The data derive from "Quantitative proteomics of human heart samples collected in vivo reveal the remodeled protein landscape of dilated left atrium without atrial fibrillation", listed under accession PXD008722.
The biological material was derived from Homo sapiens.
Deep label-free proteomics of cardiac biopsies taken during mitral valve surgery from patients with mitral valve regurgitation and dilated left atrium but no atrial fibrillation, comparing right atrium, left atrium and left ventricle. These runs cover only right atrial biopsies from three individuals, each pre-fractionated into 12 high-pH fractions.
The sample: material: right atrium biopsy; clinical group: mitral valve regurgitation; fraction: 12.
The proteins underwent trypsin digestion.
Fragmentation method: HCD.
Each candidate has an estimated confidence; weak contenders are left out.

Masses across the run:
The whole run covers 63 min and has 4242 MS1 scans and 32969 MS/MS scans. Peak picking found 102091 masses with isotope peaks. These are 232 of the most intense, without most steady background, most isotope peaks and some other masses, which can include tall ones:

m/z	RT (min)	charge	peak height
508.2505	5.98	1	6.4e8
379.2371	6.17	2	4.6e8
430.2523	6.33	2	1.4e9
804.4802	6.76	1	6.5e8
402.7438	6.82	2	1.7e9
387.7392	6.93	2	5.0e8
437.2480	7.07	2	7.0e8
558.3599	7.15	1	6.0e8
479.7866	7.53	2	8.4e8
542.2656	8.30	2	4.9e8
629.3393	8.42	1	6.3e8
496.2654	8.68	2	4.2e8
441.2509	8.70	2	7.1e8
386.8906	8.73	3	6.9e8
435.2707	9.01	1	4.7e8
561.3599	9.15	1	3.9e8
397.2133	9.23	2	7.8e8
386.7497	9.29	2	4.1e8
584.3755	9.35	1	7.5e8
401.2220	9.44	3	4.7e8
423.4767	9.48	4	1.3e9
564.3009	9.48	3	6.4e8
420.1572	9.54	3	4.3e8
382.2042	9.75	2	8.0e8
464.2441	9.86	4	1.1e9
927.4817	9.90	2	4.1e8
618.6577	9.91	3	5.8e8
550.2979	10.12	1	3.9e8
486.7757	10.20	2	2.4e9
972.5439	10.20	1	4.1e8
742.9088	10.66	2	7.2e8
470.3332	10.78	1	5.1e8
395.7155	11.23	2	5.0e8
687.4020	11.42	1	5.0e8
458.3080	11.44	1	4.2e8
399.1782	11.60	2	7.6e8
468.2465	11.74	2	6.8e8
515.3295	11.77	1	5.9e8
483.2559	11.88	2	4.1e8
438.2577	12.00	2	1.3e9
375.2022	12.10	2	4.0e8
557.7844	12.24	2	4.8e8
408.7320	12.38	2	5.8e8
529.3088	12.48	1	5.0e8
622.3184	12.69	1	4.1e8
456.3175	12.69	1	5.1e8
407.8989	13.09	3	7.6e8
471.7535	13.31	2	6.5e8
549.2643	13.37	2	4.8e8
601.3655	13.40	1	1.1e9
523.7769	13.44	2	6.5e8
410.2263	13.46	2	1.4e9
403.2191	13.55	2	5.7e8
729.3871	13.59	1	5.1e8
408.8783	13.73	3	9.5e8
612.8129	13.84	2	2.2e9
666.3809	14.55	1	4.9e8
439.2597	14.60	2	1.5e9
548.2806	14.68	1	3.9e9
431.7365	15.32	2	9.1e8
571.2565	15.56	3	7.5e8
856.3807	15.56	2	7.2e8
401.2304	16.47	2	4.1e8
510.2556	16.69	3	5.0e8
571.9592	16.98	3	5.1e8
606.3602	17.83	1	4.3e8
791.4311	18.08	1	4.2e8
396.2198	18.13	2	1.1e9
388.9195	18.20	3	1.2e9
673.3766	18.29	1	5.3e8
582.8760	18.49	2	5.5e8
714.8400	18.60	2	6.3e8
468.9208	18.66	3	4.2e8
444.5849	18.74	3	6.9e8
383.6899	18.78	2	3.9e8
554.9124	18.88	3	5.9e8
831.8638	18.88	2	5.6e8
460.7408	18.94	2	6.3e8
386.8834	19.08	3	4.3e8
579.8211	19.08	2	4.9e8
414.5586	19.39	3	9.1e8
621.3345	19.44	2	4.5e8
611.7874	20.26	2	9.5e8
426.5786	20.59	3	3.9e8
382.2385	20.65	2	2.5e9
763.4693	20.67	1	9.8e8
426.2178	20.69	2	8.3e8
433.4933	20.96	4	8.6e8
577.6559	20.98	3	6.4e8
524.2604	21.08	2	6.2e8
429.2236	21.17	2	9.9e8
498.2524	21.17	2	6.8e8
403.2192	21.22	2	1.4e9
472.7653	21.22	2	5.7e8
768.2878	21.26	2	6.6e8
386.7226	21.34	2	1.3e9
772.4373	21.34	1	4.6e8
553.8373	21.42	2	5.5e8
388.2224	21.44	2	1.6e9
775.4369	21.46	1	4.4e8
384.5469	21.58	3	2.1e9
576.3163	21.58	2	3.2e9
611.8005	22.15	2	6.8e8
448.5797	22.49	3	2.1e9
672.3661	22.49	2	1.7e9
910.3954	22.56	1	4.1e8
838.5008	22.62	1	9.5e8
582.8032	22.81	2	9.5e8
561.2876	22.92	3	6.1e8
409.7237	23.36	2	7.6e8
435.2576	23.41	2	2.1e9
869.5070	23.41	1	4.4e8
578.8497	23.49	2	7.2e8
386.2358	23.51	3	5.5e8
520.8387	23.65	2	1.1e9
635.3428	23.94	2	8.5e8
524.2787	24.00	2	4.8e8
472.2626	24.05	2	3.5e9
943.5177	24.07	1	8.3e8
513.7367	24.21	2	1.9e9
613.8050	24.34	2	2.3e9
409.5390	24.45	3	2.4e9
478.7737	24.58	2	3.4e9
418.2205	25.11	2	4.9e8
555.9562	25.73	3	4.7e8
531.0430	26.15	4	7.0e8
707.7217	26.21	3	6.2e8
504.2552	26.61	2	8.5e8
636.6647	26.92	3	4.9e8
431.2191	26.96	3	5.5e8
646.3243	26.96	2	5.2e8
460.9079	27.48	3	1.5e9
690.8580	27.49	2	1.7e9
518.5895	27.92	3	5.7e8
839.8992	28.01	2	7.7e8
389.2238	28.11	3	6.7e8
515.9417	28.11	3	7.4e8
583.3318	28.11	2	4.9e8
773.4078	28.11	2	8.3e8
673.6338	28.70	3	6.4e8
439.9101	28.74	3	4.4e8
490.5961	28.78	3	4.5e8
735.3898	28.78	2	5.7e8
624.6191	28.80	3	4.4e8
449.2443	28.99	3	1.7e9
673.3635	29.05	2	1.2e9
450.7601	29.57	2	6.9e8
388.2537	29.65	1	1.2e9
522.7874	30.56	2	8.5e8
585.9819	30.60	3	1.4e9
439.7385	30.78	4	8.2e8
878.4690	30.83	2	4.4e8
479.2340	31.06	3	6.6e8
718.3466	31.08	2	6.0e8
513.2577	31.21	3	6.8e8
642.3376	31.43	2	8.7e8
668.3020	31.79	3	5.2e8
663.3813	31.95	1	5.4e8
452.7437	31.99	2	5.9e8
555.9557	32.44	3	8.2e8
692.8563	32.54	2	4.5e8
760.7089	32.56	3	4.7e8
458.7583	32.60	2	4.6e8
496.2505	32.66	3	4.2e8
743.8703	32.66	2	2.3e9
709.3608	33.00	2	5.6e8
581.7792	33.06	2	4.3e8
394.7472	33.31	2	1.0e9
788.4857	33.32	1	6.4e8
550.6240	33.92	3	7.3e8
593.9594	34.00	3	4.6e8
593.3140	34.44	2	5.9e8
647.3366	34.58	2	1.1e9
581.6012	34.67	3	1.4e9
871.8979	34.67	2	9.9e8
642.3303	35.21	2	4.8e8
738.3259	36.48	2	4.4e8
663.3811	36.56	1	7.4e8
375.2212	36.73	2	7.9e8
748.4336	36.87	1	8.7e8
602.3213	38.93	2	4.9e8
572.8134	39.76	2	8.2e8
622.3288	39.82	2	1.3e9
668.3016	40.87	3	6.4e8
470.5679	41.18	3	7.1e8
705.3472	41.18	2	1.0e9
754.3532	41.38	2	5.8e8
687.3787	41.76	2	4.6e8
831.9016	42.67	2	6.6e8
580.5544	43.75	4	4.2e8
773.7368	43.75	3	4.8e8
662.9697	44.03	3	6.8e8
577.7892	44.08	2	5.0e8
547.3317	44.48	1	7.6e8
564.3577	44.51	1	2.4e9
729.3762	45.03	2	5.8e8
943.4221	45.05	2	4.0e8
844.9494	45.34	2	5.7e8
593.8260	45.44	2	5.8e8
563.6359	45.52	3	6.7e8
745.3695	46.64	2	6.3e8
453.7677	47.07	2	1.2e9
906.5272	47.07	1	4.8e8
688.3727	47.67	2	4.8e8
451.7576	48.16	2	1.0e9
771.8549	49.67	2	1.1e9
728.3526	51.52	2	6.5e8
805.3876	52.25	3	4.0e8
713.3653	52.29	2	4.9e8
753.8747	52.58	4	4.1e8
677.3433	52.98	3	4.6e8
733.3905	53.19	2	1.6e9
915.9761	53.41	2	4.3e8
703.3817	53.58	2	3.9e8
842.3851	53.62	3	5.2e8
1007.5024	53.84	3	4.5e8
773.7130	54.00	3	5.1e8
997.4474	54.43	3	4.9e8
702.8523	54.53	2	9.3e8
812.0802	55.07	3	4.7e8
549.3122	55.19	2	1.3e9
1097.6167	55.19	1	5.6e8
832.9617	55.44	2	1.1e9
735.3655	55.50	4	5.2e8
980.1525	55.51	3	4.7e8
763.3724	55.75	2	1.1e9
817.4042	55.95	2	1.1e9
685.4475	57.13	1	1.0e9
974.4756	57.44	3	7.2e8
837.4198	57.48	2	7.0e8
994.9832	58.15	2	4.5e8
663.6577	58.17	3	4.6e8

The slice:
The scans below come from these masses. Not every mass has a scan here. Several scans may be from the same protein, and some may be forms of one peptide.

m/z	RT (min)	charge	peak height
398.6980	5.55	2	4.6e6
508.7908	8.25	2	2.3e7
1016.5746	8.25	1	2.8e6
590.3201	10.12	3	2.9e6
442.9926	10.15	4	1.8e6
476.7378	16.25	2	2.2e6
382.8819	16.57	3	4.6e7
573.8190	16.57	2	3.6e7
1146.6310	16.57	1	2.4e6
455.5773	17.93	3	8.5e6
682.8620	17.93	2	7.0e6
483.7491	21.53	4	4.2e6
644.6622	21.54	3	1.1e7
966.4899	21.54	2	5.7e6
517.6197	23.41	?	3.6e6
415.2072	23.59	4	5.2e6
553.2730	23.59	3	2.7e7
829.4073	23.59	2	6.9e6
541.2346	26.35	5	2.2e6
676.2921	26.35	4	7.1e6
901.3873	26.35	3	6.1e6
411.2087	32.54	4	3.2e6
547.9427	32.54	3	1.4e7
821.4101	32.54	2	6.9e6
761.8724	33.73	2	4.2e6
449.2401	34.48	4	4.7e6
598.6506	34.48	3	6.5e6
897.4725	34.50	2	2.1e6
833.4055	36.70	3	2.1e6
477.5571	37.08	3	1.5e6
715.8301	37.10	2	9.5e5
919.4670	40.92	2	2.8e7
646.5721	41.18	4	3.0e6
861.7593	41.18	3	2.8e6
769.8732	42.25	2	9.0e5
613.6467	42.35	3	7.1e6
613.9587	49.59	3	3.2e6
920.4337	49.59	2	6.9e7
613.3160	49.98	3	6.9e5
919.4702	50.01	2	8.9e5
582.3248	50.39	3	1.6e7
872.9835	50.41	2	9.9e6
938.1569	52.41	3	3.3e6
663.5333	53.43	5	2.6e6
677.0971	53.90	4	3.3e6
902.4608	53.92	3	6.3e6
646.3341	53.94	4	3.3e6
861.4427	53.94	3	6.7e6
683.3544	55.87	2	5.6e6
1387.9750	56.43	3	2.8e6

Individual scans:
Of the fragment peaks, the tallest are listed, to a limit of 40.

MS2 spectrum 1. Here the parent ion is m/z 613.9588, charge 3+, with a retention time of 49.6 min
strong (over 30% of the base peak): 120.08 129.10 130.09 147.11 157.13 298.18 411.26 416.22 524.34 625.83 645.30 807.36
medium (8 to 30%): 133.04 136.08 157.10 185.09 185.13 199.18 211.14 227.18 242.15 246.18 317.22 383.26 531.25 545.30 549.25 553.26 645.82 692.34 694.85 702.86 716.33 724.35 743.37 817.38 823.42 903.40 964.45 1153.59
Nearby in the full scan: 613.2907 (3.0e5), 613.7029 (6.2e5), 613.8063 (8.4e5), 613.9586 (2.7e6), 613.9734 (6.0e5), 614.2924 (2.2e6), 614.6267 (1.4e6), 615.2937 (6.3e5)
What each peak is:
- 147.11: y1 +K
- 246.18: y2 +V
- 317.22: y3 +A
- 545.30: y5 +NN
- 692.34: y6 +M(ox)
- 807.36: y7 +D
- 185.09: b2 +SP
- 298.18: b3 +L
- 411.26: b4 +I
- 524.34: b5 +I
- 129.10: y1-H2O
- 130.09: y1-NH3
- 743.37: y7-CH4SO
- 903.40: y8-CH4SO
- 157.10: a2
- 383.26: a4
- 199.18: int(LI-CO)
- 211.14: int(PL)
- 227.18: int(LI)
- 120.08: imm(F)
- 133.04: imm(C(cam))
Match: SPLIIFSDC(cam)DM(ox)NNAVK (99%)
Source protein: 4-trimethylaminobutyraldehyde dehydrogenase (ALDH9A1, P49189)

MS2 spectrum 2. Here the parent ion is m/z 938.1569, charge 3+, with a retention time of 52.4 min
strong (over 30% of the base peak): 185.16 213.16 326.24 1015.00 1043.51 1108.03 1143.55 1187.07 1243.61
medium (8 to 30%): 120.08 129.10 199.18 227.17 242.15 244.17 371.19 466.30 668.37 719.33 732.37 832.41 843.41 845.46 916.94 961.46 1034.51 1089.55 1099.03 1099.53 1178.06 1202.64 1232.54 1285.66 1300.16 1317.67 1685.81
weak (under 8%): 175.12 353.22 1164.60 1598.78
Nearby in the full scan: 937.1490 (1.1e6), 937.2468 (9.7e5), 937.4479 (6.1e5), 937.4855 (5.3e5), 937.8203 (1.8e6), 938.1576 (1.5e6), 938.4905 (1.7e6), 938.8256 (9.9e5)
What each peak is:
- 175.12: y1 +R
- 719.33: y6
- 832.41: y7 +L
- 961.46: y8 +E
- 1089.55: y9 +K
- 1202.64: y10 +L
- 1317.67: y11 +D
- 1598.78: y14 +SGH
- 1685.81: y15 +S
- 843.41: y15++
- 916.94: y16++ +F
- 1015.00: y18++ +PV
- 1043.51: y19++ +G
- 1108.03: y20++ +E
- 1143.55: y21++ +A
- 1187.07: y22++ +S
- 1243.61: y23++ +I
- 1300.16: y24++ +I
- 213.16: b2 +VI
- 326.24: b3 +I
- 1034.51: y19-H2O++
- 1099.03: y20-H2O++
- 1099.53: y20-NH3++
- 1178.06: y22-H2O++
- 185.16: a2
- 199.18: int(II-CO)
- 227.17: int(II)
- 120.08: imm(F)
Match: VIIISAEGPVFSSGHDLKELTEEQGR isolated at M+1 (99%)
Source protein: Enoyl-CoA hydratase domain-containing protein 3, mitochondrial (ECHDC3, Q96DC8)

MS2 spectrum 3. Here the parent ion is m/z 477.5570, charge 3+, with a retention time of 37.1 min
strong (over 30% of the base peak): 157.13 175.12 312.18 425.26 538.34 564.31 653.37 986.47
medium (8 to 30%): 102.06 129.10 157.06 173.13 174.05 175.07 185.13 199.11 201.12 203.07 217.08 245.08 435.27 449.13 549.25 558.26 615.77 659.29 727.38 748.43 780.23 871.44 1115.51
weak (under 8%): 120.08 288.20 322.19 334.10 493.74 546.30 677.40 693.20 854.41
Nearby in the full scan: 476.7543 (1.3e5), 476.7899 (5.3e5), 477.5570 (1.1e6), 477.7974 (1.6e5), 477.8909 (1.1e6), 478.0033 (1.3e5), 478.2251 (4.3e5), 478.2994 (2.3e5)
What each peak is:
- 175.12: y1 +R
- 312.18: y2 +H
- 425.26: y3 +I
- 538.34: y4 +I
- 653.37: y5 +D
- 871.44: y6 +W(diox)
- 986.47: y7 +D
- 493.74: y7++
- 1115.51: y8 +E
- 558.26: y8++
- 615.77: y9++ +D
- 659.29: y10++ +S
- 201.12: b2 +IS
- 854.41: y6-NH3
- 549.25: y8-H2O++
- 173.13: a2
- 175.07: int(SD-CO)
- 203.07: int(SD)
- 217.08: int(DE-CO)
- 245.08: int(DE)
- 334.10: int(DW(diox))
- 449.13: int(DW(diox)D)
- 102.06: imm(E)
Match: ISDEDW(diox)DIIHR (90%)
Source protein: Peroxisomal multifunctional enzyme type 2 (HSD17B4, P51659)

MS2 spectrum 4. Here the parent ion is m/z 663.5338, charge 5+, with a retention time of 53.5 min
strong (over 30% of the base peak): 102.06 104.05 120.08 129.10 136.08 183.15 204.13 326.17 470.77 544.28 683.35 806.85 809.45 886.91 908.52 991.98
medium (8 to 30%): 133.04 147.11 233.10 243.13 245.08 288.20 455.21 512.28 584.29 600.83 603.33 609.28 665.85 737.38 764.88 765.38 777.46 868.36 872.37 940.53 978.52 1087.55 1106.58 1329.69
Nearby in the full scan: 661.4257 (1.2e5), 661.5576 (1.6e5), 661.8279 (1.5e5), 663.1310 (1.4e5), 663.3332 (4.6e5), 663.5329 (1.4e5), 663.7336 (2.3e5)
What each peak is:
- 147.11: y1 +K
- 204.13: y2 +G
- 609.28: y5 +EFE
- 737.38: y6 +K
- 978.52: y8 +QL
- 1106.58: y9 +Q
- 603.33: y10++ +V
- 683.35: y11++ +C(cam)
- 764.88: y12++ +Y
- 886.91: y14++ +DE
- 991.98: y16++ +PI
- 777.46: b7
- 940.53: b8 +Y
- 470.77: b8++
- 1087.55: b9 +M(ox)
- 544.28: b9++
- 600.83: b10++ +I
- 1329.69: b11 +E
- 129.10: y1-H2O
- 243.13: int(LE)
- 245.08: int(DE)
- 326.17: int(PID)
- 455.21: int(EPID)
- 102.06: imm(E)
- 104.05: imm(M)
- 120.08: imm(F)
- 133.04: imm(C(cam))
- 136.08: imm(Y)
- 765.38: y12++ iso1
Match: KHGLEVIYM(ox)IEPIDEYC(cam)VQQLKEFEGK isolated at M+2 (99%)
Source protein: Heat shock protein HSP 90-alpha (HSP90AA1, P07900)

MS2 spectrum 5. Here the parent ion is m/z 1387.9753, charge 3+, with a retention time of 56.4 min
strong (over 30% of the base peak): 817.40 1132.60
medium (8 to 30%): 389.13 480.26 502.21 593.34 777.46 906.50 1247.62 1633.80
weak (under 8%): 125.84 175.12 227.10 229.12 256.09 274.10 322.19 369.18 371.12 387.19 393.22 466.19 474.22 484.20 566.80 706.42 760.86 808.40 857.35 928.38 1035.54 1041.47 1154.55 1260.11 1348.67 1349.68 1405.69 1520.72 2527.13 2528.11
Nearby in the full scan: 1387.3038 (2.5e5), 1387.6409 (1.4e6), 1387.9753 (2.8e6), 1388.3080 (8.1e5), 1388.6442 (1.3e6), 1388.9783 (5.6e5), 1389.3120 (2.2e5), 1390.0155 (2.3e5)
What each peak is: nothing assigned
Match: not identified

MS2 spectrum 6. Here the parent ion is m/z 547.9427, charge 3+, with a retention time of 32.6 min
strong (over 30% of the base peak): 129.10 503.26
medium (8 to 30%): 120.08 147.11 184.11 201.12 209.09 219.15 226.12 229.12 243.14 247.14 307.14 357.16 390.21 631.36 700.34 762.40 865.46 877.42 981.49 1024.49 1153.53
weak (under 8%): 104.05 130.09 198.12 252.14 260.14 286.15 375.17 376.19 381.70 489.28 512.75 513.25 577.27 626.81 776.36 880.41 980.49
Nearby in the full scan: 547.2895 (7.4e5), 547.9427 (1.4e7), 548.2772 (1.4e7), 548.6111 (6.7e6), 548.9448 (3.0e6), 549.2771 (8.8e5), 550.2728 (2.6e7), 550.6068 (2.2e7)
What each peak is:
- 147.11: y1 +K
- 307.14: y2 +C(cam)
- 503.26: y4 +PV
- 252.14: y4++
- 631.36: y5 +K
- 762.40: y6 +M
- 381.70: y6++
- 877.42: y7 +D
- 1024.49: y8 +F
- 512.75: y8++
- 1153.53: y9 +E
- 577.27: y9++
- 626.81: y10++ +V
- 700.34: y11++ +F
- 243.14: b2 +NK
- 390.21: b3 +F
- 489.28: b4 +V
- 880.41: b7 +EFD
- 129.10: y1-H2O
- 130.09: y1-NH3
- 226.12: b2-NH3
- 201.12: int(VE-CO)
- 219.15: int(FV-CO)
- 229.12: int(VE)
- 247.14: int(FV)
- 260.14: int(MK)
- 357.16: int(PVC(cam))
- 375.17: int(DMK)
- 376.19: int(FVE)
- 104.05: imm(M)
- 120.08: imm(F)
- 513.25: y8++ iso1
Match: NKFVEFDMKPVC(cam)K (99%)
Source protein: LIM and senescent cell antigen-like-containing domain protein 1 (LIMS1, P48059) (or a close relative)

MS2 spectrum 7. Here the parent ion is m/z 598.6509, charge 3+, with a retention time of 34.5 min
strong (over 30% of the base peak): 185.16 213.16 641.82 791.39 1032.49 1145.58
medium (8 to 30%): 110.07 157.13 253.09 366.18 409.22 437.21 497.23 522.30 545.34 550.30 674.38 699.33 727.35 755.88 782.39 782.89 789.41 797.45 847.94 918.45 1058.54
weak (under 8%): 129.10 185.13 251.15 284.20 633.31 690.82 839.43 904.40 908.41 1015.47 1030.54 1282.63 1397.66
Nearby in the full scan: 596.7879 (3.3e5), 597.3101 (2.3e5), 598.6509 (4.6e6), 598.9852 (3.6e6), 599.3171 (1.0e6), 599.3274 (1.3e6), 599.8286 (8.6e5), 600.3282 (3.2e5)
What each peak is:
- 545.34: y4
- 674.38: y5 +Q(deam)
- 789.41: y6 +D
- 918.45: y7 +E
- 1032.49: y8 +N
- 1145.58: y9 +L
- 1282.63: y10 +H
- 641.82: y10++
- 1397.66: y11 +D
- 699.33: y11++
- 755.88: y12++ +I
- 791.39: y13++ +A
- 847.94: y14++ +L
- 213.16: b2 +VL
- 284.20: b3 +A
- 129.10: y1-H2O
- 1015.47: y8-NH3
- 633.31: y10-NH3++
- 690.82: y11-NH3++
- 782.39: y13-H2O++
- 782.89: y13-NH3++
- 839.43: y14-NH3++
- 185.16: a2
- 157.13: int(LA-CO)
- 185.13: int(LA)
- 251.15: int(HL)
- 253.09: int(DH)
- 366.18: int(IDH)
- 437.21: int(AIDH)
- 110.07: imm(H)
Match: VLAIDHLNEDQ(deam)LREK (99%)
Source protein: Troponin T, cardiac muscle (TNNT2, P45379)

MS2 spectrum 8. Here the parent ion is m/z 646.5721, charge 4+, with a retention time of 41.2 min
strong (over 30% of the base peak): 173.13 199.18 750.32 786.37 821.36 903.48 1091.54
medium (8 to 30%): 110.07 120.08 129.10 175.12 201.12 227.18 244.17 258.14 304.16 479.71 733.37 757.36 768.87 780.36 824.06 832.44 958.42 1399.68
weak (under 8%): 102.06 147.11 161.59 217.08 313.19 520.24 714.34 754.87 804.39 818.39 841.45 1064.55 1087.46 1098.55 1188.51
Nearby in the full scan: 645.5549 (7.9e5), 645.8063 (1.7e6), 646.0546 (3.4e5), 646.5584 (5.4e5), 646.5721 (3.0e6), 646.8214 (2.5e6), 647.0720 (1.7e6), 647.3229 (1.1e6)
What each peak is:
- 175.12: y1 +R
- 304.16: y2 +E
- 520.24: y4 +SE
- 750.32: y6 +TE
- 821.36: y7 +A
- 958.42: y8 +H
- 479.71: y8++
- 1087.46: y9 +E
- 1188.51: y10 +T
- 714.34: y18+++
- 757.36: y19+++ +E
- 786.37: y20+++ +S
- 824.06: y21+++ +I
- 227.18: b2 +II
- 199.18: a2
- 217.08: int(SE)
- 102.06: imm(E)
- 110.07: imm(H)
Match: IISEINRLQQEATEHATESEER (99%)
Source protein: EMILIN-1 (EMILIN1, Q9Y6C2)
Another precursor seems to contribute: SLGMAVEDTVAAK (2+), giving y1 147.11, b2 201.12, b3 258.14, y7 733.37, y8 832.44, y9 903.48, y11 1091.54

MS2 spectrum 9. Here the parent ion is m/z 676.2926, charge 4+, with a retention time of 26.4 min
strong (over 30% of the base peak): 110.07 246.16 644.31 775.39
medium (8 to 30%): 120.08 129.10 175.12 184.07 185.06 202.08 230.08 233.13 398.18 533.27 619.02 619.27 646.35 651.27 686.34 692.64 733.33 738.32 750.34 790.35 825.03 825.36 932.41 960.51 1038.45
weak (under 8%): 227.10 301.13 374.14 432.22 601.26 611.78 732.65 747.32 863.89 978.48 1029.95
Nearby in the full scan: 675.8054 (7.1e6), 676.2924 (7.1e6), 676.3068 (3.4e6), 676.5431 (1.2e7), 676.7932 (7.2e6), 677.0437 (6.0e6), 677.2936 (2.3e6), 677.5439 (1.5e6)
What each peak is:
- 175.12: y1 +R
- 246.16: y2 +A
- 432.22: y4 +AD
- 533.27: y5 +T
- 646.35: y6 +L
- 775.39: y7 +E
- 960.51: y9 +GK
- 733.33: y13++
- 790.35: y14++ +N
- 863.89: y15++ +F
- 932.41: y16++ +H
- 1038.45: y18++ +PD
- 692.64: y18+++
- 738.32: y19+++ +H
- 825.03: y21+++ +PY
- 619.02: y21++++
- 230.08: b2 +ND
- 644.31: y12-H2O++
- 1029.95: y18-NH3++
- 202.08: a2
- 301.13: int(YH)
- 398.18: int(PYH)
- 747.32: int(PYHPDH)
- 110.07: imm(H)
- 120.08: imm(F)
- 619.27: y21++++ iso1
- 825.36: y21+++ iso1
Match: NDPYHPDHFNC(cam)ANC(cam)GKELTADAR (99%)
Source protein: LIM and senescent cell antigen-like-containing domain protein 1 (LIMS1, P48059)

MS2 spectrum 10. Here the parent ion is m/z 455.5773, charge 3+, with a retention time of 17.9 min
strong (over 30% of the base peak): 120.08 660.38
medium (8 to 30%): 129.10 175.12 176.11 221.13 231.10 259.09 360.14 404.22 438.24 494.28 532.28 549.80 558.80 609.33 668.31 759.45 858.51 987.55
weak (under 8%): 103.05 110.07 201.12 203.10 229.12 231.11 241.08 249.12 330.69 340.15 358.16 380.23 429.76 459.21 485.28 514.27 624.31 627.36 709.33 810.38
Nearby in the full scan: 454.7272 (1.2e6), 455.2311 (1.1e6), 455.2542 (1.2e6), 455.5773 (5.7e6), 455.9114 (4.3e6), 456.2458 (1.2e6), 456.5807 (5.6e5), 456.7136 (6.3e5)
What each peak is:
- 175.12: y1 +R
- 404.22: y3 +TQ
- 532.28: y4 +Q
- 660.38: y5 +K
- 330.69: y5++
- 759.45: y6 +V
- 380.23: y6++
- 858.51: y7 +V
- 429.76: y7++
- 987.55: y8 +E
- 494.28: y8++
- 558.80: y9++ +E
- 609.33: y10++ +T
- 249.12: b2 +FT
- 514.27: y4-H2O
- 485.28: y8-H2O++
- 549.80: y9-H2O++
- 231.11: b2-H2O
- 221.13: a2
- 201.12: int(EV-CO)
- 203.10: int(TE-CO)
- 229.12: int(EV)
- 231.10: int(TE)
- 241.08: int(EE-H2O)
- 259.09: int(EE)
- 340.15: int(EEV-H2O)
- 358.16: int(EEV)
- 360.14: int(TEE)
- 459.21: int(TEEV)
- 120.08: imm(F)
Match: FTEEVVKQTQR (99%)
Source protein: 4-trimethylaminobutyraldehyde dehydrogenase (ALDH9A1, P49189)

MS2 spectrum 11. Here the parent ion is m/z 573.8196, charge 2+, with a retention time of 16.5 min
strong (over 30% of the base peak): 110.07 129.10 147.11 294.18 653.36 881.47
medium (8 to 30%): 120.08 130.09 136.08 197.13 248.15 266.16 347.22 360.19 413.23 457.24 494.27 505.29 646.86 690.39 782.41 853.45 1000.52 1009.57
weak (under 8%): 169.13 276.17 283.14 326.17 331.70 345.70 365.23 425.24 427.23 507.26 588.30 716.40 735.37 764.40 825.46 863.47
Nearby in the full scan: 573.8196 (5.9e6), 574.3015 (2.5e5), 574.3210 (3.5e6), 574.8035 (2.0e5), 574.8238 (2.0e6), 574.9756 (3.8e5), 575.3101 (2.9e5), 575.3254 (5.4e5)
What each peak is:
- 147.11: y1 +K
- 294.18: y2 +F
- 457.24: y3 +Y
- 653.36: y5 +PV
- 782.41: y6 +E
- 881.47: y7 +V
- 1009.57: y8 +K
- 505.29: y8++
- 266.16: b2 +HK
- 365.23: b3 +V
- 494.27: b4 +E
- 690.39: b6 +PV
- 345.70: b6++
- 853.45: b7 +Y
- 427.23: b7++
- 1000.52: b8 +F
- 129.10: y1-H2O
- 130.09: y1-NH3
- 276.17: y2-H2O
- 764.40: y6-H2O
- 863.47: y7-H2O
- 248.15: b2-H2O
- 347.22: b3-H2O
- 825.46: a7
- 169.13: int(PV-CO)
- 197.13: int(PV)
- 326.17: int(VEP)
- 360.19: int(PVY)
- 425.24: int(VEPV)
- 507.26: int(PVYF)
- 110.07: imm(H)
- 120.08: imm(F)
- 136.08: imm(Y)
Match: HKVEPVYFK (99%)
Source protein: Cytoglobin (CYGB, Q8WWM9)

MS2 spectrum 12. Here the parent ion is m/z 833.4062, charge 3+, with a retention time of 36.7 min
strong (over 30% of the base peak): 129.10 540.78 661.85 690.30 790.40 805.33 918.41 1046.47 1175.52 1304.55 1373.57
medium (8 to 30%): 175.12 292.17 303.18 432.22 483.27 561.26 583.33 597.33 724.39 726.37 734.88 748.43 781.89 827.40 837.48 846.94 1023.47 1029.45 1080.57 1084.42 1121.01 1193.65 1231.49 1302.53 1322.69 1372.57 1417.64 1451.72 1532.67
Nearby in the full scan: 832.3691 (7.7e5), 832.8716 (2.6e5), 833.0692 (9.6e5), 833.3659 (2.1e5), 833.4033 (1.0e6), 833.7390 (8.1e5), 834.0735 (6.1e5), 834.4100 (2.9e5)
What each peak is:
- 175.12: y1 +R
- 303.18: y3 +GA
- 432.22: y4 +E
- 561.26: y5 +E
- 690.30: y6 +E
- 805.33: y7 +D
- 918.41: y8 +L
- 1046.47: y9 +Q
- 1175.52: y10 +E
- 1304.55: y11 +E
- 1417.64: y12 +L
- 1532.67: y13 +D
- 1121.01: y19++
- 129.10: b2++ +KK
- 724.39: b6
- 837.48: b7 +I
- 483.27: b8++ +Q
- 1080.57: b9 +D
- 540.78: b9++
- 1193.65: b10 +L
- 597.33: b10++
- 1322.69: b11 +E
- 661.85: b11++
- 1451.72: b12 +E
- 726.37: b12++
- 790.40: b13++ +Q
- 846.94: b14++ +L
- 1029.45: y9-NH3
- 781.89: b13-NH3++
- 827.40: p-NH3+++
Match: KKMQAHIQDLEEQLDEEEGAR isolated at M+1 (99%)
Source protein: Myosin-10 (MYH10, P35580)

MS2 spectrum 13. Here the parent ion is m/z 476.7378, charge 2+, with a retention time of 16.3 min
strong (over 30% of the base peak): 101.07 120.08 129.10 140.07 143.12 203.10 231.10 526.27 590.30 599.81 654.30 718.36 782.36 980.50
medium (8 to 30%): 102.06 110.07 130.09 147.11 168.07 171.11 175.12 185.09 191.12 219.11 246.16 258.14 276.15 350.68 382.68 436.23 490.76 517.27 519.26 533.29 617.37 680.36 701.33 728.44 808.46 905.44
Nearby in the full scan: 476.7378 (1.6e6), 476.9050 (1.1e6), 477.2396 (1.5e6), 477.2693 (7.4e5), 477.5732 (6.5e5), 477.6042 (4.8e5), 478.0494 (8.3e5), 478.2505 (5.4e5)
What each peak is:
- 175.12: y1 +R
- 246.16: y2 +A
- 436.23: y3 +W(kyn)
- 654.30: y5 +AM(ox)
- 782.36: y6 +Q
- 171.11: b2 +AV
- 519.26: y4-CH4SO
- 590.30: y5-CH4SO
- 718.36: y6-CH4SO
- 143.12: a2
- 101.07: imm(Q)
Match: AVQAM(ox)W(kyn)AR (75%)
Source protein: Cytoglobin (CYGB, Q8WWM9), if the peptide is right

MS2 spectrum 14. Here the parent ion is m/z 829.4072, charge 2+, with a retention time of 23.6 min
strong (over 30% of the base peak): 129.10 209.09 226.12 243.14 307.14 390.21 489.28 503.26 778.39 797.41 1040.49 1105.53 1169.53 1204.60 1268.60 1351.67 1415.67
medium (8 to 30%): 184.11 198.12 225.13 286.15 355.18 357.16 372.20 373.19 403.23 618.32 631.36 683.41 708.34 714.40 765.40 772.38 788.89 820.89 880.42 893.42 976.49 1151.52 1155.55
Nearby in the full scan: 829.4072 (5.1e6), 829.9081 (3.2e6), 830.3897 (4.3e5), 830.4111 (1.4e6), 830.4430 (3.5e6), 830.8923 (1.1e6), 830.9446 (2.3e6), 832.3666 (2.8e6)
Relative to scan 6, this peptide measures about 15.99 Da heavier. Recurring here: that scan's b2, b3, b4, b7, y2, y4 and y5. Shifted by that mass, divided by the ion's charge: scan 6's y6 to 778.39, y7 to 893.42, y8 to 1040.49, y9 to 1169.53, y11++ to 708.34.
What each peak is:
- 307.14: y2 +C(cam)K
- 503.26: y4 +PV
- 631.36: y5 +K
- 778.39: y6 +M(ox)
- 893.42: y7 +D
- 1040.49: y8 +F
- 1169.53: y9 +E
- 1268.60: y10 +V
- 1415.67: y11 +F
- 708.34: y11++
- 772.38: y12++ +K
- 243.14: b2 +NK
- 390.21: b3 +F
- 489.28: b4 +V
- 618.32: b5 +E
- 765.40: b6 +F
- 880.42: b7 +D
- 1155.55: b9 +M(ox)K
- 1351.67: b11 +PV
- 129.10: y1-H2O
- 976.49: y8-CH4SO
- 1105.53: y9-CH4SO
- 1151.52: y9-H2O
- 1204.60: y10-CH4SO
- 225.13: b2-H2O
- 226.12: b2-NH3
- 372.20: b3-H2O
- 373.19: b3-NH3
- 797.41: p-CH4SO++
- 820.89: p-NH3++
- 357.16: int(PVC(cam))
Match: NKFVEFDM(ox)KPVC(cam)K (99%)
Source protein: LIM and senescent cell antigen-like-containing domain protein 1 (LIMS1, P48059) (or a close relative)

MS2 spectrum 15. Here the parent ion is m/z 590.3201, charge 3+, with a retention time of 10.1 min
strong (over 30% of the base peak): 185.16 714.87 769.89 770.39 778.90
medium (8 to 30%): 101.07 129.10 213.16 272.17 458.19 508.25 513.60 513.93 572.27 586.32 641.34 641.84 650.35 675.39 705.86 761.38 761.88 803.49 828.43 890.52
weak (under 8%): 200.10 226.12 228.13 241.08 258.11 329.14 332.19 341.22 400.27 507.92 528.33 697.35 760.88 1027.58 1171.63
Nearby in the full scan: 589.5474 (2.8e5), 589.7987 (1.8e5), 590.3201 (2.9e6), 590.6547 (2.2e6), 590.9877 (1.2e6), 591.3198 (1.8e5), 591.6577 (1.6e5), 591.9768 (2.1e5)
What each peak is:
- 272.17: y2 +PR
- 400.27: y3 +K
- 528.33: y4 +Q
- 675.39: y5 +F
- 803.49: y6 +K
- 890.52: y7 +S
- 1027.58: y8 +H
- 1171.63: y10 +GS
- 586.32: y10++
- 650.35: y11++ +Q
- 714.87: y12++ +E
- 778.90: y13++ +Q
- 828.43: y14++ +V
- 213.16: b2 +LV
- 341.22: b3 +Q
- 641.34: y11-H2O++
- 641.84: y11-NH3++
- 705.86: y12-H2O++
- 769.89: y13-H2O++
- 770.39: y13-NH3++
- 185.16: a2
- 228.13: int(VQ)
- 258.11: int(QE)
- 101.07: imm(Q)
Match: LVQEQGSHSKFQKPR (99%)
Source protein: Myosin-10 (MYH10, P35580)

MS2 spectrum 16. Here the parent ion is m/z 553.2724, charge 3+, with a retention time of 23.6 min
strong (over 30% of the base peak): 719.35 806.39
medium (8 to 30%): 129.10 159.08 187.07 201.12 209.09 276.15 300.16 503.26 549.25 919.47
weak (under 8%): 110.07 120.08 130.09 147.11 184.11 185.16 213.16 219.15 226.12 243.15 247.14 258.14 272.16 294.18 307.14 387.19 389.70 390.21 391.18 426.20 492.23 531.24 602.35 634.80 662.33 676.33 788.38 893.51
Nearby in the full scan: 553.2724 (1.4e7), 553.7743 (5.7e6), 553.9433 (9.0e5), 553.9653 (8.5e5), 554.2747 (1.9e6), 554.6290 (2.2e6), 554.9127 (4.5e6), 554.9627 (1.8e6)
Same neutral mass as scan 14, at another charge and at about the same time. The peaks in common include scan 14's b2, b3, y2 and y4.
What each peak is:
- 147.11: y1 +K
- 307.14: y2 +C(cam)
- 503.26: y4 +PV
- 389.70: y6++ +M(ox)K
- 634.80: y10++
- 243.15: b2 +NK
- 390.21: b3 +F
- 676.33: b11++
- 129.10: y1-H2O
- 130.09: y1-NH3
- 226.12: b2-NH3
- 120.08: imm(F)
Match: NKFVEFDM(ox)KPVC(cam)K (99%)
Source protein: LIM and senescent cell antigen-like-containing domain protein 1 (LIMS1, P48059) (or a close relative)

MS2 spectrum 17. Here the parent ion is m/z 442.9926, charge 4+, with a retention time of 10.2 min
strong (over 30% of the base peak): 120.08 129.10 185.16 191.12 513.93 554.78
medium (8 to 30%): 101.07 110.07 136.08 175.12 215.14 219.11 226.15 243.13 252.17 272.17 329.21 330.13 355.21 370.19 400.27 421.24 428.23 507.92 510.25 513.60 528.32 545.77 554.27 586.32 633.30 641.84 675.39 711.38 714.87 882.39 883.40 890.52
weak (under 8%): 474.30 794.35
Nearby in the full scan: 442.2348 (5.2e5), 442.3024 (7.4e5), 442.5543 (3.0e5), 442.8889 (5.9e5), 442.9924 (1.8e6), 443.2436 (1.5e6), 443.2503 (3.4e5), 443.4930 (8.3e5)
Same neutral mass as scan 15, at another charge and at about the same time. Shared peaks include scan 15's y2, y3, y4, y5, y7, y10++ and y12++.
What each peak is:
- 175.12: y1 +R
- 272.17: y2 +P
- 400.27: y3 +K
- 528.32: y4 +Q
- 675.39: y5 +F
- 890.52: y7 +SK
- 586.32: y10++ +GSH
- 714.87: y12++ +EQ
- 641.84: y11-NH3++
- 185.16: a2
- 101.07: imm(Q)
- 110.07: imm(H)
- 120.08: imm(F)
Match: LVQEQGSHSKFQKPR (99%)
Source protein: Myosin-10 (MYH10, P35580)

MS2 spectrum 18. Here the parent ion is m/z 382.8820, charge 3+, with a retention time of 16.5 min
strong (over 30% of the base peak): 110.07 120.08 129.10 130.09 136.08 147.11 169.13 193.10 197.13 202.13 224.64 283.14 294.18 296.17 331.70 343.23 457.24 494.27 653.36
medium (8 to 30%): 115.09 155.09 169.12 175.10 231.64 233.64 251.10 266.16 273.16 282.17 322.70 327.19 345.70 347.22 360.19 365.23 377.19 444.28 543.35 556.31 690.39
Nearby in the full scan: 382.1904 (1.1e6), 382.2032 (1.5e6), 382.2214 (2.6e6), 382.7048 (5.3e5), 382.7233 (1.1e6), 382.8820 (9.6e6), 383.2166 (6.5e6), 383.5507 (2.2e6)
Same neutral mass as scan 11, at another charge and at about the same time. Shared peaks include scan 11's b3, b4, b6, b6++, y1, y2, y3 and y5.
What each peak is:
- 147.11: y1 +K
- 294.18: y2 +F
- 457.24: y3 +Y
- 556.31: y4 +V
- 653.36: y5 +P
- 327.19: y5++
- 266.16: b2 +HK
- 365.23: b3 +V
- 494.27: b4 +E
- 296.17: b5++ +P
- 690.39: b6 +V
- 345.70: b6++
- 129.10: y1-H2O
- 130.09: y1-NH3
- 347.22: b3-H2O
- 169.13: int(PV-CO)
- 197.13: int(PV)
- 360.19: int(PVY)
- 110.07: imm(H)
- 120.08: imm(F)
- 136.08: imm(Y)
Match: HKVEPVYFK (99%)
Source protein: Cytoglobin (CYGB, Q8WWM9)

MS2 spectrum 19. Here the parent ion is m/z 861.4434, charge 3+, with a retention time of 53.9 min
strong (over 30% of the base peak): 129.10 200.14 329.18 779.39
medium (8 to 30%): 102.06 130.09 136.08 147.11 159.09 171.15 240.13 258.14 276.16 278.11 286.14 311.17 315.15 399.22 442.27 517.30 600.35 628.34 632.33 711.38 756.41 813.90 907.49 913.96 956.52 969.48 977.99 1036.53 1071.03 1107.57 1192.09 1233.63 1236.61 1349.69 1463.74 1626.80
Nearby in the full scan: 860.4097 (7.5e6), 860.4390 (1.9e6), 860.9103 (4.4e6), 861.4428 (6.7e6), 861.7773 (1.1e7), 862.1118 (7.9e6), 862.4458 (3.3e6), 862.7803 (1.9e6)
What each peak is:
- 147.11: y1 +K
- 276.16: y2 +E
- 517.30: y4 +LQ
- 632.33: y5 +D
- 779.39: y6 +F
- 907.49: y7 +K
- 1036.53: y8 +E
- 1107.57: y9 +A
- 1236.61: y10 +E
- 1349.69: y11 +L
- 1463.74: y12 +N
- 1626.80: y13 +Y
- 813.90: y13++
- 913.96: y15++ +SI
- 977.99: y16++ +Q
- 1071.03: y17++ +W
- 1192.09: y19++ +EL
- 200.14: b2 +AK
- 329.18: b3 +E
- 442.27: b4 +L
- 628.34: b5 +W
- 756.41: b6 +Q
- 956.52: b8 +SI
- 1233.63: b10 +YN
- 129.10: y1-H2O
- 130.09: y1-NH3
- 258.14: y2-H2O
- 969.48: y16-NH3++
- 311.17: b3-H2O
- 600.35: a5
- 278.11: int(YN)
- 315.15: int(WQ)
- 102.06: imm(E)
- 136.08: imm(Y)
- 159.09: imm(W)
Match: AKELWQSIYNLEAEKFDLQEK (99%)
Source protein: Troponin T, cardiac muscle (TNNT2, P45379)

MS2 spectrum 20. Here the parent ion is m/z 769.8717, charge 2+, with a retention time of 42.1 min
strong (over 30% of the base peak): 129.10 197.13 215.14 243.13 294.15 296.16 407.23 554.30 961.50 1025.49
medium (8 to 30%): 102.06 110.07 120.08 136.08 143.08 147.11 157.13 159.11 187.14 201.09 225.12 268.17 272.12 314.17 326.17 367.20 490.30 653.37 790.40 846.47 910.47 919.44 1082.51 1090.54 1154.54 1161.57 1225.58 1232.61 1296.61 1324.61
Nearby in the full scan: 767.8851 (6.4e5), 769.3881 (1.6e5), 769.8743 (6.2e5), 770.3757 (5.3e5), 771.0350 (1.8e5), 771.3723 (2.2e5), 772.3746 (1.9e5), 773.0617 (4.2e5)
What each peak is:
- 147.11: y1 +K
- 294.15: y2 +M(ox)
- 407.23: y3 +L
- 554.30: y4 +F
- 653.37: y5 +V
- 910.47: y7 +EQ
- 1025.49: y8 +D
- 1154.54: y9 +E
- 1225.58: y10 +A
- 1296.61: y11 +A
- 243.13: b2 +EL
- 314.17: b3 +A
- 129.10: y1-H2O
- 490.30: y4-CH4SO
- 846.47: y7-CH4SO
- 961.50: y8-CH4SO
- 1090.54: y9-CH4SO
- 1161.57: y10-CH4SO
- 1232.61: y11-CH4SO
- 225.12: b2-H2O
- 296.16: b3-H2O
- 367.20: b4-H2O
- 102.06: a1
- 215.14: a2
- 143.08: int(AA)
- 201.09: int(AE)
- 272.12: int(AAE)
- 120.08: imm(F)
Match: ELAAEDEQVFLM(ox)K (99%)
Source protein: Cytoplasmic dynein 1 light intermediate chain 2 (DYNC1LI2, O43237)

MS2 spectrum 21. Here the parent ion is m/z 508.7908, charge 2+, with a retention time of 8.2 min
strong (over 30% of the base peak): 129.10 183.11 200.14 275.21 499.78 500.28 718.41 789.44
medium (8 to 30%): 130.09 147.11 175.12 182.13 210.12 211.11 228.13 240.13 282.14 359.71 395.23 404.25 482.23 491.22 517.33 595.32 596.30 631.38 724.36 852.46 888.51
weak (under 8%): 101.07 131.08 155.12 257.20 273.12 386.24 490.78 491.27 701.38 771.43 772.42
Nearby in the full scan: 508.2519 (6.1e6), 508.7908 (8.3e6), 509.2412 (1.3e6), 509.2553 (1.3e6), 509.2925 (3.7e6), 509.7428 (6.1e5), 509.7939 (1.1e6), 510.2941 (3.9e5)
What each peak is:
- 147.11: y1 +K
- 275.21: y2 +K
- 404.25: y3 +E
- 517.33: y4 +L
- 631.38: y5 +N
- 718.41: y6 +S
- 359.71: y6++
- 789.44: y7 +A
- 395.23: y7++
- 888.51: y8 +V
- 228.13: b2 +QV
- 129.10: y1-H2O
- 130.09: y1-NH3
- 257.20: y2-H2O
- 386.24: y3-H2O
- 701.38: y6-NH3
- 771.43: y7-H2O
- 772.42: y7-NH3
- 210.12: b2-H2O
- 211.11: b2-NH3
- 282.14: b3-NH3
- 482.23: b5-H2O
- 595.32: b6-H2O
- 596.30: b6-NH3
- 724.36: b7-H2O
- 852.46: b8-H2O
- 101.07: a1
- 200.14: a2
- 499.78: p-H2O++
- 500.28: p-NH3++
- 273.12: int(ASN)
Match: QVASNLEKK (99%)
Source protein: Myosin-10 (MYH10, P35580)

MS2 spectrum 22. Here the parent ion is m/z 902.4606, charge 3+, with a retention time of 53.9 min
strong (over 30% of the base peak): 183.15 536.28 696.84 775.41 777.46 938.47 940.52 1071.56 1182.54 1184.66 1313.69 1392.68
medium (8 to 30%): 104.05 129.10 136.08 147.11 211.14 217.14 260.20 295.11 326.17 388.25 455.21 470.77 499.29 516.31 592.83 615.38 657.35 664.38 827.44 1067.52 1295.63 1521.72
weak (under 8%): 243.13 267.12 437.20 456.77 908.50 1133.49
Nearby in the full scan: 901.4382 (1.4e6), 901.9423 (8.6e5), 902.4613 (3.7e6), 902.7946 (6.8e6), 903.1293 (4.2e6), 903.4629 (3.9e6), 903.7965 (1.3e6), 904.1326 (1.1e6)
What each peak is:
- 147.11: y1 +K
- 260.20: y2 +L
- 388.25: y3 +Q
- 516.31: y4 +Q
- 615.38: y5 +V
- 775.41: y6 +C(cam)
- 938.47: y7 +Y
- 1067.52: y8 +E
- 1182.54: y9 +D
- 1295.63: y10 +I
- 1392.68: y11 +P
- 696.84: y11++
- 1521.72: y12 +E
- 664.38: b6
- 777.46: b7 +I
- 940.52: b8 +Y
- 470.77: b8++
- 1071.56: b9 +M
- 536.28: b9++
- 592.83: b10++ +I
- 1313.69: b11 +E
- 657.35: b11++
- 129.10: y1-H2O
- 499.29: y4-NH3
- 183.15: int(PI-CO)
- 211.14: int(PI)
- 243.13: int(LE)
- 267.12: int(YM-CO)
- 295.11: int(YM)
- 326.17: int(PID)
- 455.21: int(EPID)
- 104.05: imm(M)
- 136.08: imm(Y)
Match: KHGLEVIYMIEPIDEYC(cam)VQQLK (99%)
Source protein: Heat shock protein HSP 90-alpha (HSP90AA1, P07900)

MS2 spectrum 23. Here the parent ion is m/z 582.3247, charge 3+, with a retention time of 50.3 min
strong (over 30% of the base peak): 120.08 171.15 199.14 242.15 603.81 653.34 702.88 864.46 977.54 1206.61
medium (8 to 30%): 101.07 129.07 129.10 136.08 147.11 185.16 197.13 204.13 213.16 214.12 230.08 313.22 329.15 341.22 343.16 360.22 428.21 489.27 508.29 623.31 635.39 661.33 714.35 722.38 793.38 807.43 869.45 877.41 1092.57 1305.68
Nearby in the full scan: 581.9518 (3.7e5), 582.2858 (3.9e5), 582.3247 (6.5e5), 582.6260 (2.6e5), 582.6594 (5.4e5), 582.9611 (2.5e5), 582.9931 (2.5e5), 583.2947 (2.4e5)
What each peak is:
- 147.11: y1 +K
- 204.13: y2 +G
- 360.22: y4 +GV
- 635.39: y6 +FK
- 807.43: y8 +GD
- 864.46: y9 +G
- 977.54: y10 +L
- 489.27: y10++
- 1092.57: y11 +D
- 1206.61: y12 +N
- 603.81: y12++
- 1305.68: y13 +V
- 653.34: y13++
- 702.88: y14++ +V
- 129.07: b2 +GA
- 242.15: b3 +L
- 341.22: b4 +V
- 129.10: y1-H2O
- 101.07: a2
- 313.22: a4
- 171.15: int(VV-CO)
- 185.16: int(LV-CO)
- 199.14: int(VV)
- 213.16: int(LV)
- 214.12: int(VN)
- 230.08: int(ND)
- 329.15: int(VND)
- 343.16: int(NDL)
- 428.21: int(VVND)
- 120.08: imm(F)
Match: GALVVVNDLGGDFKGVGK (99%)
Source protein: Peroxisomal multifunctional enzyme type 2 (HSD17B4, P51659)

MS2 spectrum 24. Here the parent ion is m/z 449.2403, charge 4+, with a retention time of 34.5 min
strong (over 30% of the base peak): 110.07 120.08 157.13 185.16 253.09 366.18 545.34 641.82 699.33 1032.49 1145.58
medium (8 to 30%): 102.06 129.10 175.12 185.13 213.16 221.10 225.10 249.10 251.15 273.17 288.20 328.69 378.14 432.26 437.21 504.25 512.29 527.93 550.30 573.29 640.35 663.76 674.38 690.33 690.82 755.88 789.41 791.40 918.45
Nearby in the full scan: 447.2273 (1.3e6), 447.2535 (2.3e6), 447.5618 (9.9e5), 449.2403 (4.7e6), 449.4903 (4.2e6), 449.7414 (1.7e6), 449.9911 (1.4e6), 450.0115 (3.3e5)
Same neutral mass as scan 7, in a different charge state and at about the same time. Recurring here: that scan's y6, y7, y8, y9, y10++, y11++, y12++ and y13++.
What each peak is:
- 432.26: y3 +REK
- 545.34: y4 +L
- 273.17: y4++
- 674.38: y5 +Q(deam)
- 789.41: y6 +D
- 918.45: y7 +E
- 1032.49: y8 +N
- 1145.58: y9 +L
- 573.29: y9++
- 641.82: y10++ +H
- 699.33: y11++ +D
- 755.88: y12++ +I
- 504.25: y12+++
- 791.40: y13++ +A
- 527.93: y13+++
- 213.16: b2 +VL
- 129.10: y1-H2O
- 328.69: y5-H2O++
- 690.33: y11-H2O++
- 690.82: y11-NH3++
- 185.16: a2
- 157.13: int(LA-CO)
- 185.13: int(LA)
- 225.10: int(DH-CO)
- 251.15: int(HL)
- 253.09: int(DH)
- 366.18: int(IDH)
- 437.21: int(AIDH)
- 102.06: imm(E)
- 110.07: imm(H)
Match: VLAIDHLNEDQ(deam)LREK (99%)
Source protein: Troponin T, cardiac muscle (TNNT2, P45379)

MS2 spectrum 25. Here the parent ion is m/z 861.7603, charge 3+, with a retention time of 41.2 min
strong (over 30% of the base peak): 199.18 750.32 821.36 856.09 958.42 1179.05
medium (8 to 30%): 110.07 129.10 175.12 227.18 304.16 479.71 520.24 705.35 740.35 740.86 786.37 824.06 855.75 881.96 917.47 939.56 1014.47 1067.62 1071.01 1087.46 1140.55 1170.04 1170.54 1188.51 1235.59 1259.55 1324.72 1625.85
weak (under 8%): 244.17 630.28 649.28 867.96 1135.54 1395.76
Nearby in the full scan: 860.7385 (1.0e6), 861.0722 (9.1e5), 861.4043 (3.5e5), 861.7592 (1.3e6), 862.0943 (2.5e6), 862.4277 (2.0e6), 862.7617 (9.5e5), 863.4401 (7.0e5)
The same neutral mass as scan 8, in a different charge state and at about the same time. Recurring here: that scan's y6, y7, y8, y8++, y9, y10, y20+++ and y21+++.
What each peak is:
- 175.12: y1 +R
- 304.16: y2 +E
- 520.24: y4 +SE
- 649.28: y5 +E
- 750.32: y6 +T
- 821.36: y7 +A
- 958.42: y8 +H
- 479.71: y8++
- 1087.46: y9 +E
- 1188.51: y10 +T
- 1259.55: y11 +A
- 630.28: y11++
- 1014.47: y17++
- 1071.01: y18++ +I
- 1135.54: y19++ +E
- 1179.05: y20++ +S
- 786.37: y20+++
- 1235.59: y21++ +I
- 824.06: y21+++
- 227.18: b2 +II
- 939.56: b8
- 1067.62: b9 +Q
- 1324.72: b11 +QE
- 1395.76: b12 +A
- 1625.85: b14 +TE
- 881.96: b15++ +H
- 917.47: b16++ +A
- 1140.55: b20++
- 1170.04: y20-H2O++
- 1170.54: y20-NH3++
- 199.18: a2
- 855.75: p-H2O+++
- 856.09: p-NH3+++
- 110.07: imm(H)
Match: IISEINRLQQEATEHATESEER (99%)
Source protein: EMILIN-1 (EMILIN1, Q9Y6C2)

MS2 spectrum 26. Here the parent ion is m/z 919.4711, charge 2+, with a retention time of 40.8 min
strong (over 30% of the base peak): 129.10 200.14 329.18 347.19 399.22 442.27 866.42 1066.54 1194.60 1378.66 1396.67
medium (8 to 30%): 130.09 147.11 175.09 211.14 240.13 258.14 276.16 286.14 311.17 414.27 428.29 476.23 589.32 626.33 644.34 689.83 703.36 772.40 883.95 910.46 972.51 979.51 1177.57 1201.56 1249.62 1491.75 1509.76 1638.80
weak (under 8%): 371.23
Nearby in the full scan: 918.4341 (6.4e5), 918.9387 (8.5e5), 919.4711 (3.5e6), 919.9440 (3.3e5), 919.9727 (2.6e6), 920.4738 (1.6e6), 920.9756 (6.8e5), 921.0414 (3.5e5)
Compared with scan 19, this peptide measures about 744.38 Da lighter. Recurring here: scan 19's b2, b3, b4, y1 and y2.
What each peak is:
- 147.11: y1 +K
- 276.16: y2 +E
- 347.19: y3 +A
- 476.23: y4 +E
- 589.32: y5 +L
- 703.36: y6 +N
- 866.42: y7 +Y
- 979.51: y8 +I
- 1066.54: y9 +S
- 1194.60: y10 +Q
- 1396.67: y11 +W(ox)
- 1509.76: y12 +L
- 1638.80: y13 +E
- 883.95: y14++ +K
- 200.14: b2 +AK
- 329.18: b3 +E
- 442.27: b4 +L
- 644.34: b5 +W(ox)
- 772.40: b6 +Q
- 972.51: b8 +SI
- 1249.62: b10 +YN
- 1491.75: b12 +LE
- 129.10: y1-H2O
- 130.09: y1-NH3
- 258.14: y2-H2O
- 1177.57: y10-NH3
- 1378.66: y11-H2O
- 689.83: y11-H2O++
- 311.17: b3-H2O
- 626.33: b5-H2O
- 414.27: a4
- 910.46: p-H2O++
- 371.23: int(KEL)
Match: AKELW(ox)QSIYNLEAEK (90%)
Source protein: Troponin T, cardiac muscle (TNNT2, P45379)

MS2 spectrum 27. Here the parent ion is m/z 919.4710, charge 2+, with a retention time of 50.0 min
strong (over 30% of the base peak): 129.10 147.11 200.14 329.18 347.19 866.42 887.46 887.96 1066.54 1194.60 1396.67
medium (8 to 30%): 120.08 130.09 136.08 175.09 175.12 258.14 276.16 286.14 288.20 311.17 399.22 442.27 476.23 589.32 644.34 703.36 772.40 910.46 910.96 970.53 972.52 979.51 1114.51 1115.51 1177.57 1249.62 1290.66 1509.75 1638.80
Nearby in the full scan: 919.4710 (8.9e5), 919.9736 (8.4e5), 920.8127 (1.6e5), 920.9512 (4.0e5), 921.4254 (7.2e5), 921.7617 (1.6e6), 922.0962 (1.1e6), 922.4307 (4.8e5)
Same precursor as scan 26, but 9 min later. Recurring here: that scan's y6, y7, y8, y9, y10, y11, y12 and y13.
What each peak is:
- 147.11: y1 +K
- 276.16: y2 +E
- 347.19: y3 +A
- 476.23: y4 +E
- 589.32: y5 +L
- 703.36: y6 +N
- 866.42: y7 +Y
- 979.51: y8 +I
- 1066.54: y9 +S
- 1194.60: y10 +Q
- 1396.67: y11 +W(ox)
- 1509.75: y12 +L
- 1638.80: y13 +E
- 200.14: b2 +AK
- 329.18: b3 +E
- 442.27: b4 +L
- 644.34: b5 +W(ox)
- 772.40: b6 +Q
- 972.52: b8 +SI
- 1249.62: b10 +YN
- 129.10: y1-H2O
- 130.09: y1-NH3
- 258.14: y2-H2O
- 1177.57: y10-NH3
- 311.17: b3-H2O
- 910.46: p-H2O++
- 910.96: p-NH3++
- 136.08: imm(Y)
Match: AKELW(ox)QSIYNLEAEK (90%)
Source protein: Troponin T, cardiac muscle (TNNT2, P45379)

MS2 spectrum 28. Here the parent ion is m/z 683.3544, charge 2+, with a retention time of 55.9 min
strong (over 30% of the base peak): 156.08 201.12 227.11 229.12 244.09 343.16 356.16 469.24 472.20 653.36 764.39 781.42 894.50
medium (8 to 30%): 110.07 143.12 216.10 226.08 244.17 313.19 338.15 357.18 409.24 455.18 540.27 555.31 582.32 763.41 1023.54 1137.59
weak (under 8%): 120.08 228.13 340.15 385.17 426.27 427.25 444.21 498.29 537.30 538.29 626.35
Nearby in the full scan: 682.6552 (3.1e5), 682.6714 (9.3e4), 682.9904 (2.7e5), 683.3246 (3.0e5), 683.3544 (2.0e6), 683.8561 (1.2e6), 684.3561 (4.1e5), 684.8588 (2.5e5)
What each peak is:
- 156.08: y1 +H
- 227.11: y2 +A
- 356.16: y3 +E
- 469.24: y4 +I
- 582.32: y5 +L
- 653.36: y6 +A
- 781.42: y7 +Q
- 894.50: y8 +L
- 1023.54: y9 +E
- 1137.59: y10 +N
- 229.12: b2 +DL
- 343.16: b3 +N
- 472.20: b4 +E
- 338.15: y3-H2O
- 763.41: y7-H2O
- 764.39: y7-NH3
- 455.18: b4-NH3
- 201.12: a2
- 444.21: a4
- 216.10: int(NE-CO)
- 226.08: int(NE-H2O)
- 228.13: int(LN)
- 244.09: int(NE)
- 313.19: int(LQA)
- 357.18: int(LNE)
- 426.27: int(LQAL)
- 427.25: int(ALIE)
- 110.07: imm(H)
Match: DLNELQALIEAH (99%)
Source protein: Troponin T, cardiac muscle (TNNT2, P45379)

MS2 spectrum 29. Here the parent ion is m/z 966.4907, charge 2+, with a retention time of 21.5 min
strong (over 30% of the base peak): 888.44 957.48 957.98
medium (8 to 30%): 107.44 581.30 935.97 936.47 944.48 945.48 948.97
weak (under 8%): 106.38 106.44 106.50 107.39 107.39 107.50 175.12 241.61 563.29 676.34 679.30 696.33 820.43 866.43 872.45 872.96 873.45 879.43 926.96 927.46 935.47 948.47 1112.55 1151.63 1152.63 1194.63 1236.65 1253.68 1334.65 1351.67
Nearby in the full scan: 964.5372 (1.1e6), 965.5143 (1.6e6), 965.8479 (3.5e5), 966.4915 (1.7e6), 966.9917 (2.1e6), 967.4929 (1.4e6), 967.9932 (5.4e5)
What each peak is:
- 175.12: y1 +R
- 581.30: y5
- 696.33: y6 +D
- 1112.55: y9 +PYR
- 820.43: b8
- 1236.65: b11 +PYR
- 1351.67: b12 +D
- 676.34: b12++
- 879.43: b16++
- 563.29: y5-H2O
- 679.30: y6-NH3
- 1334.65: b12-NH3
- 957.48: p-H2O++
- 957.98: p-NH3++
Match: YLSAATGRPYRDTAAYR (90%)
Source protein: Protein FMC1 homolog (FMC1, Q96HJ9)

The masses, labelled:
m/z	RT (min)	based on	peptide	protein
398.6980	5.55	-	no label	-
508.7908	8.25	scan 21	QVASNLEKK	MYH10
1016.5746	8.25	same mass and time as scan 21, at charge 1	QVASNLEKK	MYH10
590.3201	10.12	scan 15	LVQEQGSHSKFQKPR	MYH10
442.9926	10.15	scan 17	LVQEQGSHSKFQKPR	MYH10
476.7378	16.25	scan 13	AVQAM(ox)W(kyn)AR (uncertain)	CYGB, if the peptide is right
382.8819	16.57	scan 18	HKVEPVYFK	CYGB
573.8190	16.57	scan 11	HKVEPVYFK	CYGB
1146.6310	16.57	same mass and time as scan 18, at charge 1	HKVEPVYFK	CYGB
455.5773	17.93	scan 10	FTEEVVKQTQR	ALDH9A1
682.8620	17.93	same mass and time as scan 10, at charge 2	FTEEVVKQTQR	ALDH9A1
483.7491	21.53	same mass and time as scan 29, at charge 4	YLSAATGRPYRDTAAYR	FMC1
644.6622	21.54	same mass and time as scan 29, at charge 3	YLSAATGRPYRDTAAYR	FMC1
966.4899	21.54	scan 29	YLSAATGRPYRDTAAYR	FMC1
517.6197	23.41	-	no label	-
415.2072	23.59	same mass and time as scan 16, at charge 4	NKFVEFDM(ox)KPVC(cam)K	LIMS1 (or a close relative)
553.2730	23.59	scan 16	NKFVEFDM(ox)KPVC(cam)K	LIMS1 (or a close relative)
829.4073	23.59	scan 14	NKFVEFDM(ox)KPVC(cam)K	LIMS1 (or a close relative)
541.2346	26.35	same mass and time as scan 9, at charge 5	NDPYHPDHFNC(cam)ANC(cam)GKELTADAR	LIMS1
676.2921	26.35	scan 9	NDPYHPDHFNC(cam)ANC(cam)GKELTADAR	LIMS1
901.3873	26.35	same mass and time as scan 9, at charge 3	NDPYHPDHFNC(cam)ANC(cam)GKELTADAR	LIMS1
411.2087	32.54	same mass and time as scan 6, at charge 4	NKFVEFDMKPVC(cam)K	LIMS1 (or a close relative)
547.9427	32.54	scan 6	NKFVEFDMKPVC(cam)K	LIMS1 (or a close relative)
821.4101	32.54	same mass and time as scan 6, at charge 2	NKFVEFDMKPVC(cam)K	LIMS1 (or a close relative)
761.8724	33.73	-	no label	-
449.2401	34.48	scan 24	VLAIDHLNEDQ(deam)LREK	TNNT2
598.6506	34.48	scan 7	VLAIDHLNEDQ(deam)LREK	TNNT2
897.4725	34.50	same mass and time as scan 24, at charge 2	VLAIDHLNEDQ(deam)LREK	TNNT2
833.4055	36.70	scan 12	KKMQAHIQDLEEQLDEEEGAR isolated at M+1	MYH10
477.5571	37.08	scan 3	ISDEDW(diox)DIIHR	HSD17B4
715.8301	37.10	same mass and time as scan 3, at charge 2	ISDEDW(diox)DIIHR	HSD17B4
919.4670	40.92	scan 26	AKELW(ox)QSIYNLEAEK	TNNT2
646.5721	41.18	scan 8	IISEINRLQQEATEHATESEER	EMILIN1
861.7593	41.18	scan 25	IISEINRLQQEATEHATESEER	EMILIN1
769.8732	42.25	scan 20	ELAAEDEQVFLM(ox)K	DYNC1LI2
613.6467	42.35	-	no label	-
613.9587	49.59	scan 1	SPLIIFSDC(cam)DM(ox)NNAVK	ALDH9A1
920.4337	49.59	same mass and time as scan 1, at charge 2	SPLIIFSDC(cam)DM(ox)NNAVK	ALDH9A1
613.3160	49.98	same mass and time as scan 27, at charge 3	AKELW(ox)QSIYNLEAEK	TNNT2
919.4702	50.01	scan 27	AKELW(ox)QSIYNLEAEK	TNNT2
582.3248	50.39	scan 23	GALVVVNDLGGDFKGVGK	HSD17B4
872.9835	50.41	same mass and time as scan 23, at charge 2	GALVVVNDLGGDFKGVGK	HSD17B4
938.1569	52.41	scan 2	VIIISAEGPVFSSGHDLKELTEEQGR isolated at M+1	ECHDC3
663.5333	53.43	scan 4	KHGLEVIYM(ox)IEPIDEYC(cam)VQQLKEFEGK isolated at M+2	HSP90AA1
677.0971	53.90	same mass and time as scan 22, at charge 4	KHGLEVIYMIEPIDEYC(cam)VQQLK	HSP90AA1
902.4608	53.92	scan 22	KHGLEVIYMIEPIDEYC(cam)VQQLK	HSP90AA1
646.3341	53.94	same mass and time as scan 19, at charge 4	AKELWQSIYNLEAEKFDLQEK	TNNT2
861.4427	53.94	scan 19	AKELWQSIYNLEAEKFDLQEK	TNNT2
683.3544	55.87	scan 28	DLNELQALIEAH	TNNT2
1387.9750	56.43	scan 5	no label	-

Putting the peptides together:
- Scans 1 and 10: 2 peptides of 4-trimethylaminobutyraldehyde dehydrogenase (ALDH9A1, P49189). These scans cover residues 259-274 and 304-314 of its 494 residues.
- Scans 3 and 23: 2 peptides of Peroxisomal multifunctional enzyme type 2 (HSD17B4, P51659). These scans cover residues 33-50 and 111-121 of its 736 residues.
- Scans 4 and 22: 2 peptides of Heat shock protein HSP 90-alpha (HSP90AA1, P07900). These scans cover residues 513-539 of its 732 residues.
- Scans 6, 9, 14 and 16: 2 peptides of LIM and senescent cell antigen-like-containing domain protein 1 (LIMS1, P48059). These scans cover residues 151-173 and 289-301 of its 325 residues. 1 of the peptides could also come from a close relative.
- Scans 7, 19, 24, 26, 27 and 28: 4 peptides of Troponin T, cardiac muscle (TNNT2, P45379). These scans cover residues 108-119 and 228-263 of its 298 residues.
- Scans 12, 15, 17 and 21: 3 peptides of Myosin-10 (MYH10, P35580). These scans cover residues 553-567, 946-966 and 1441-1449 of its 1976 residues.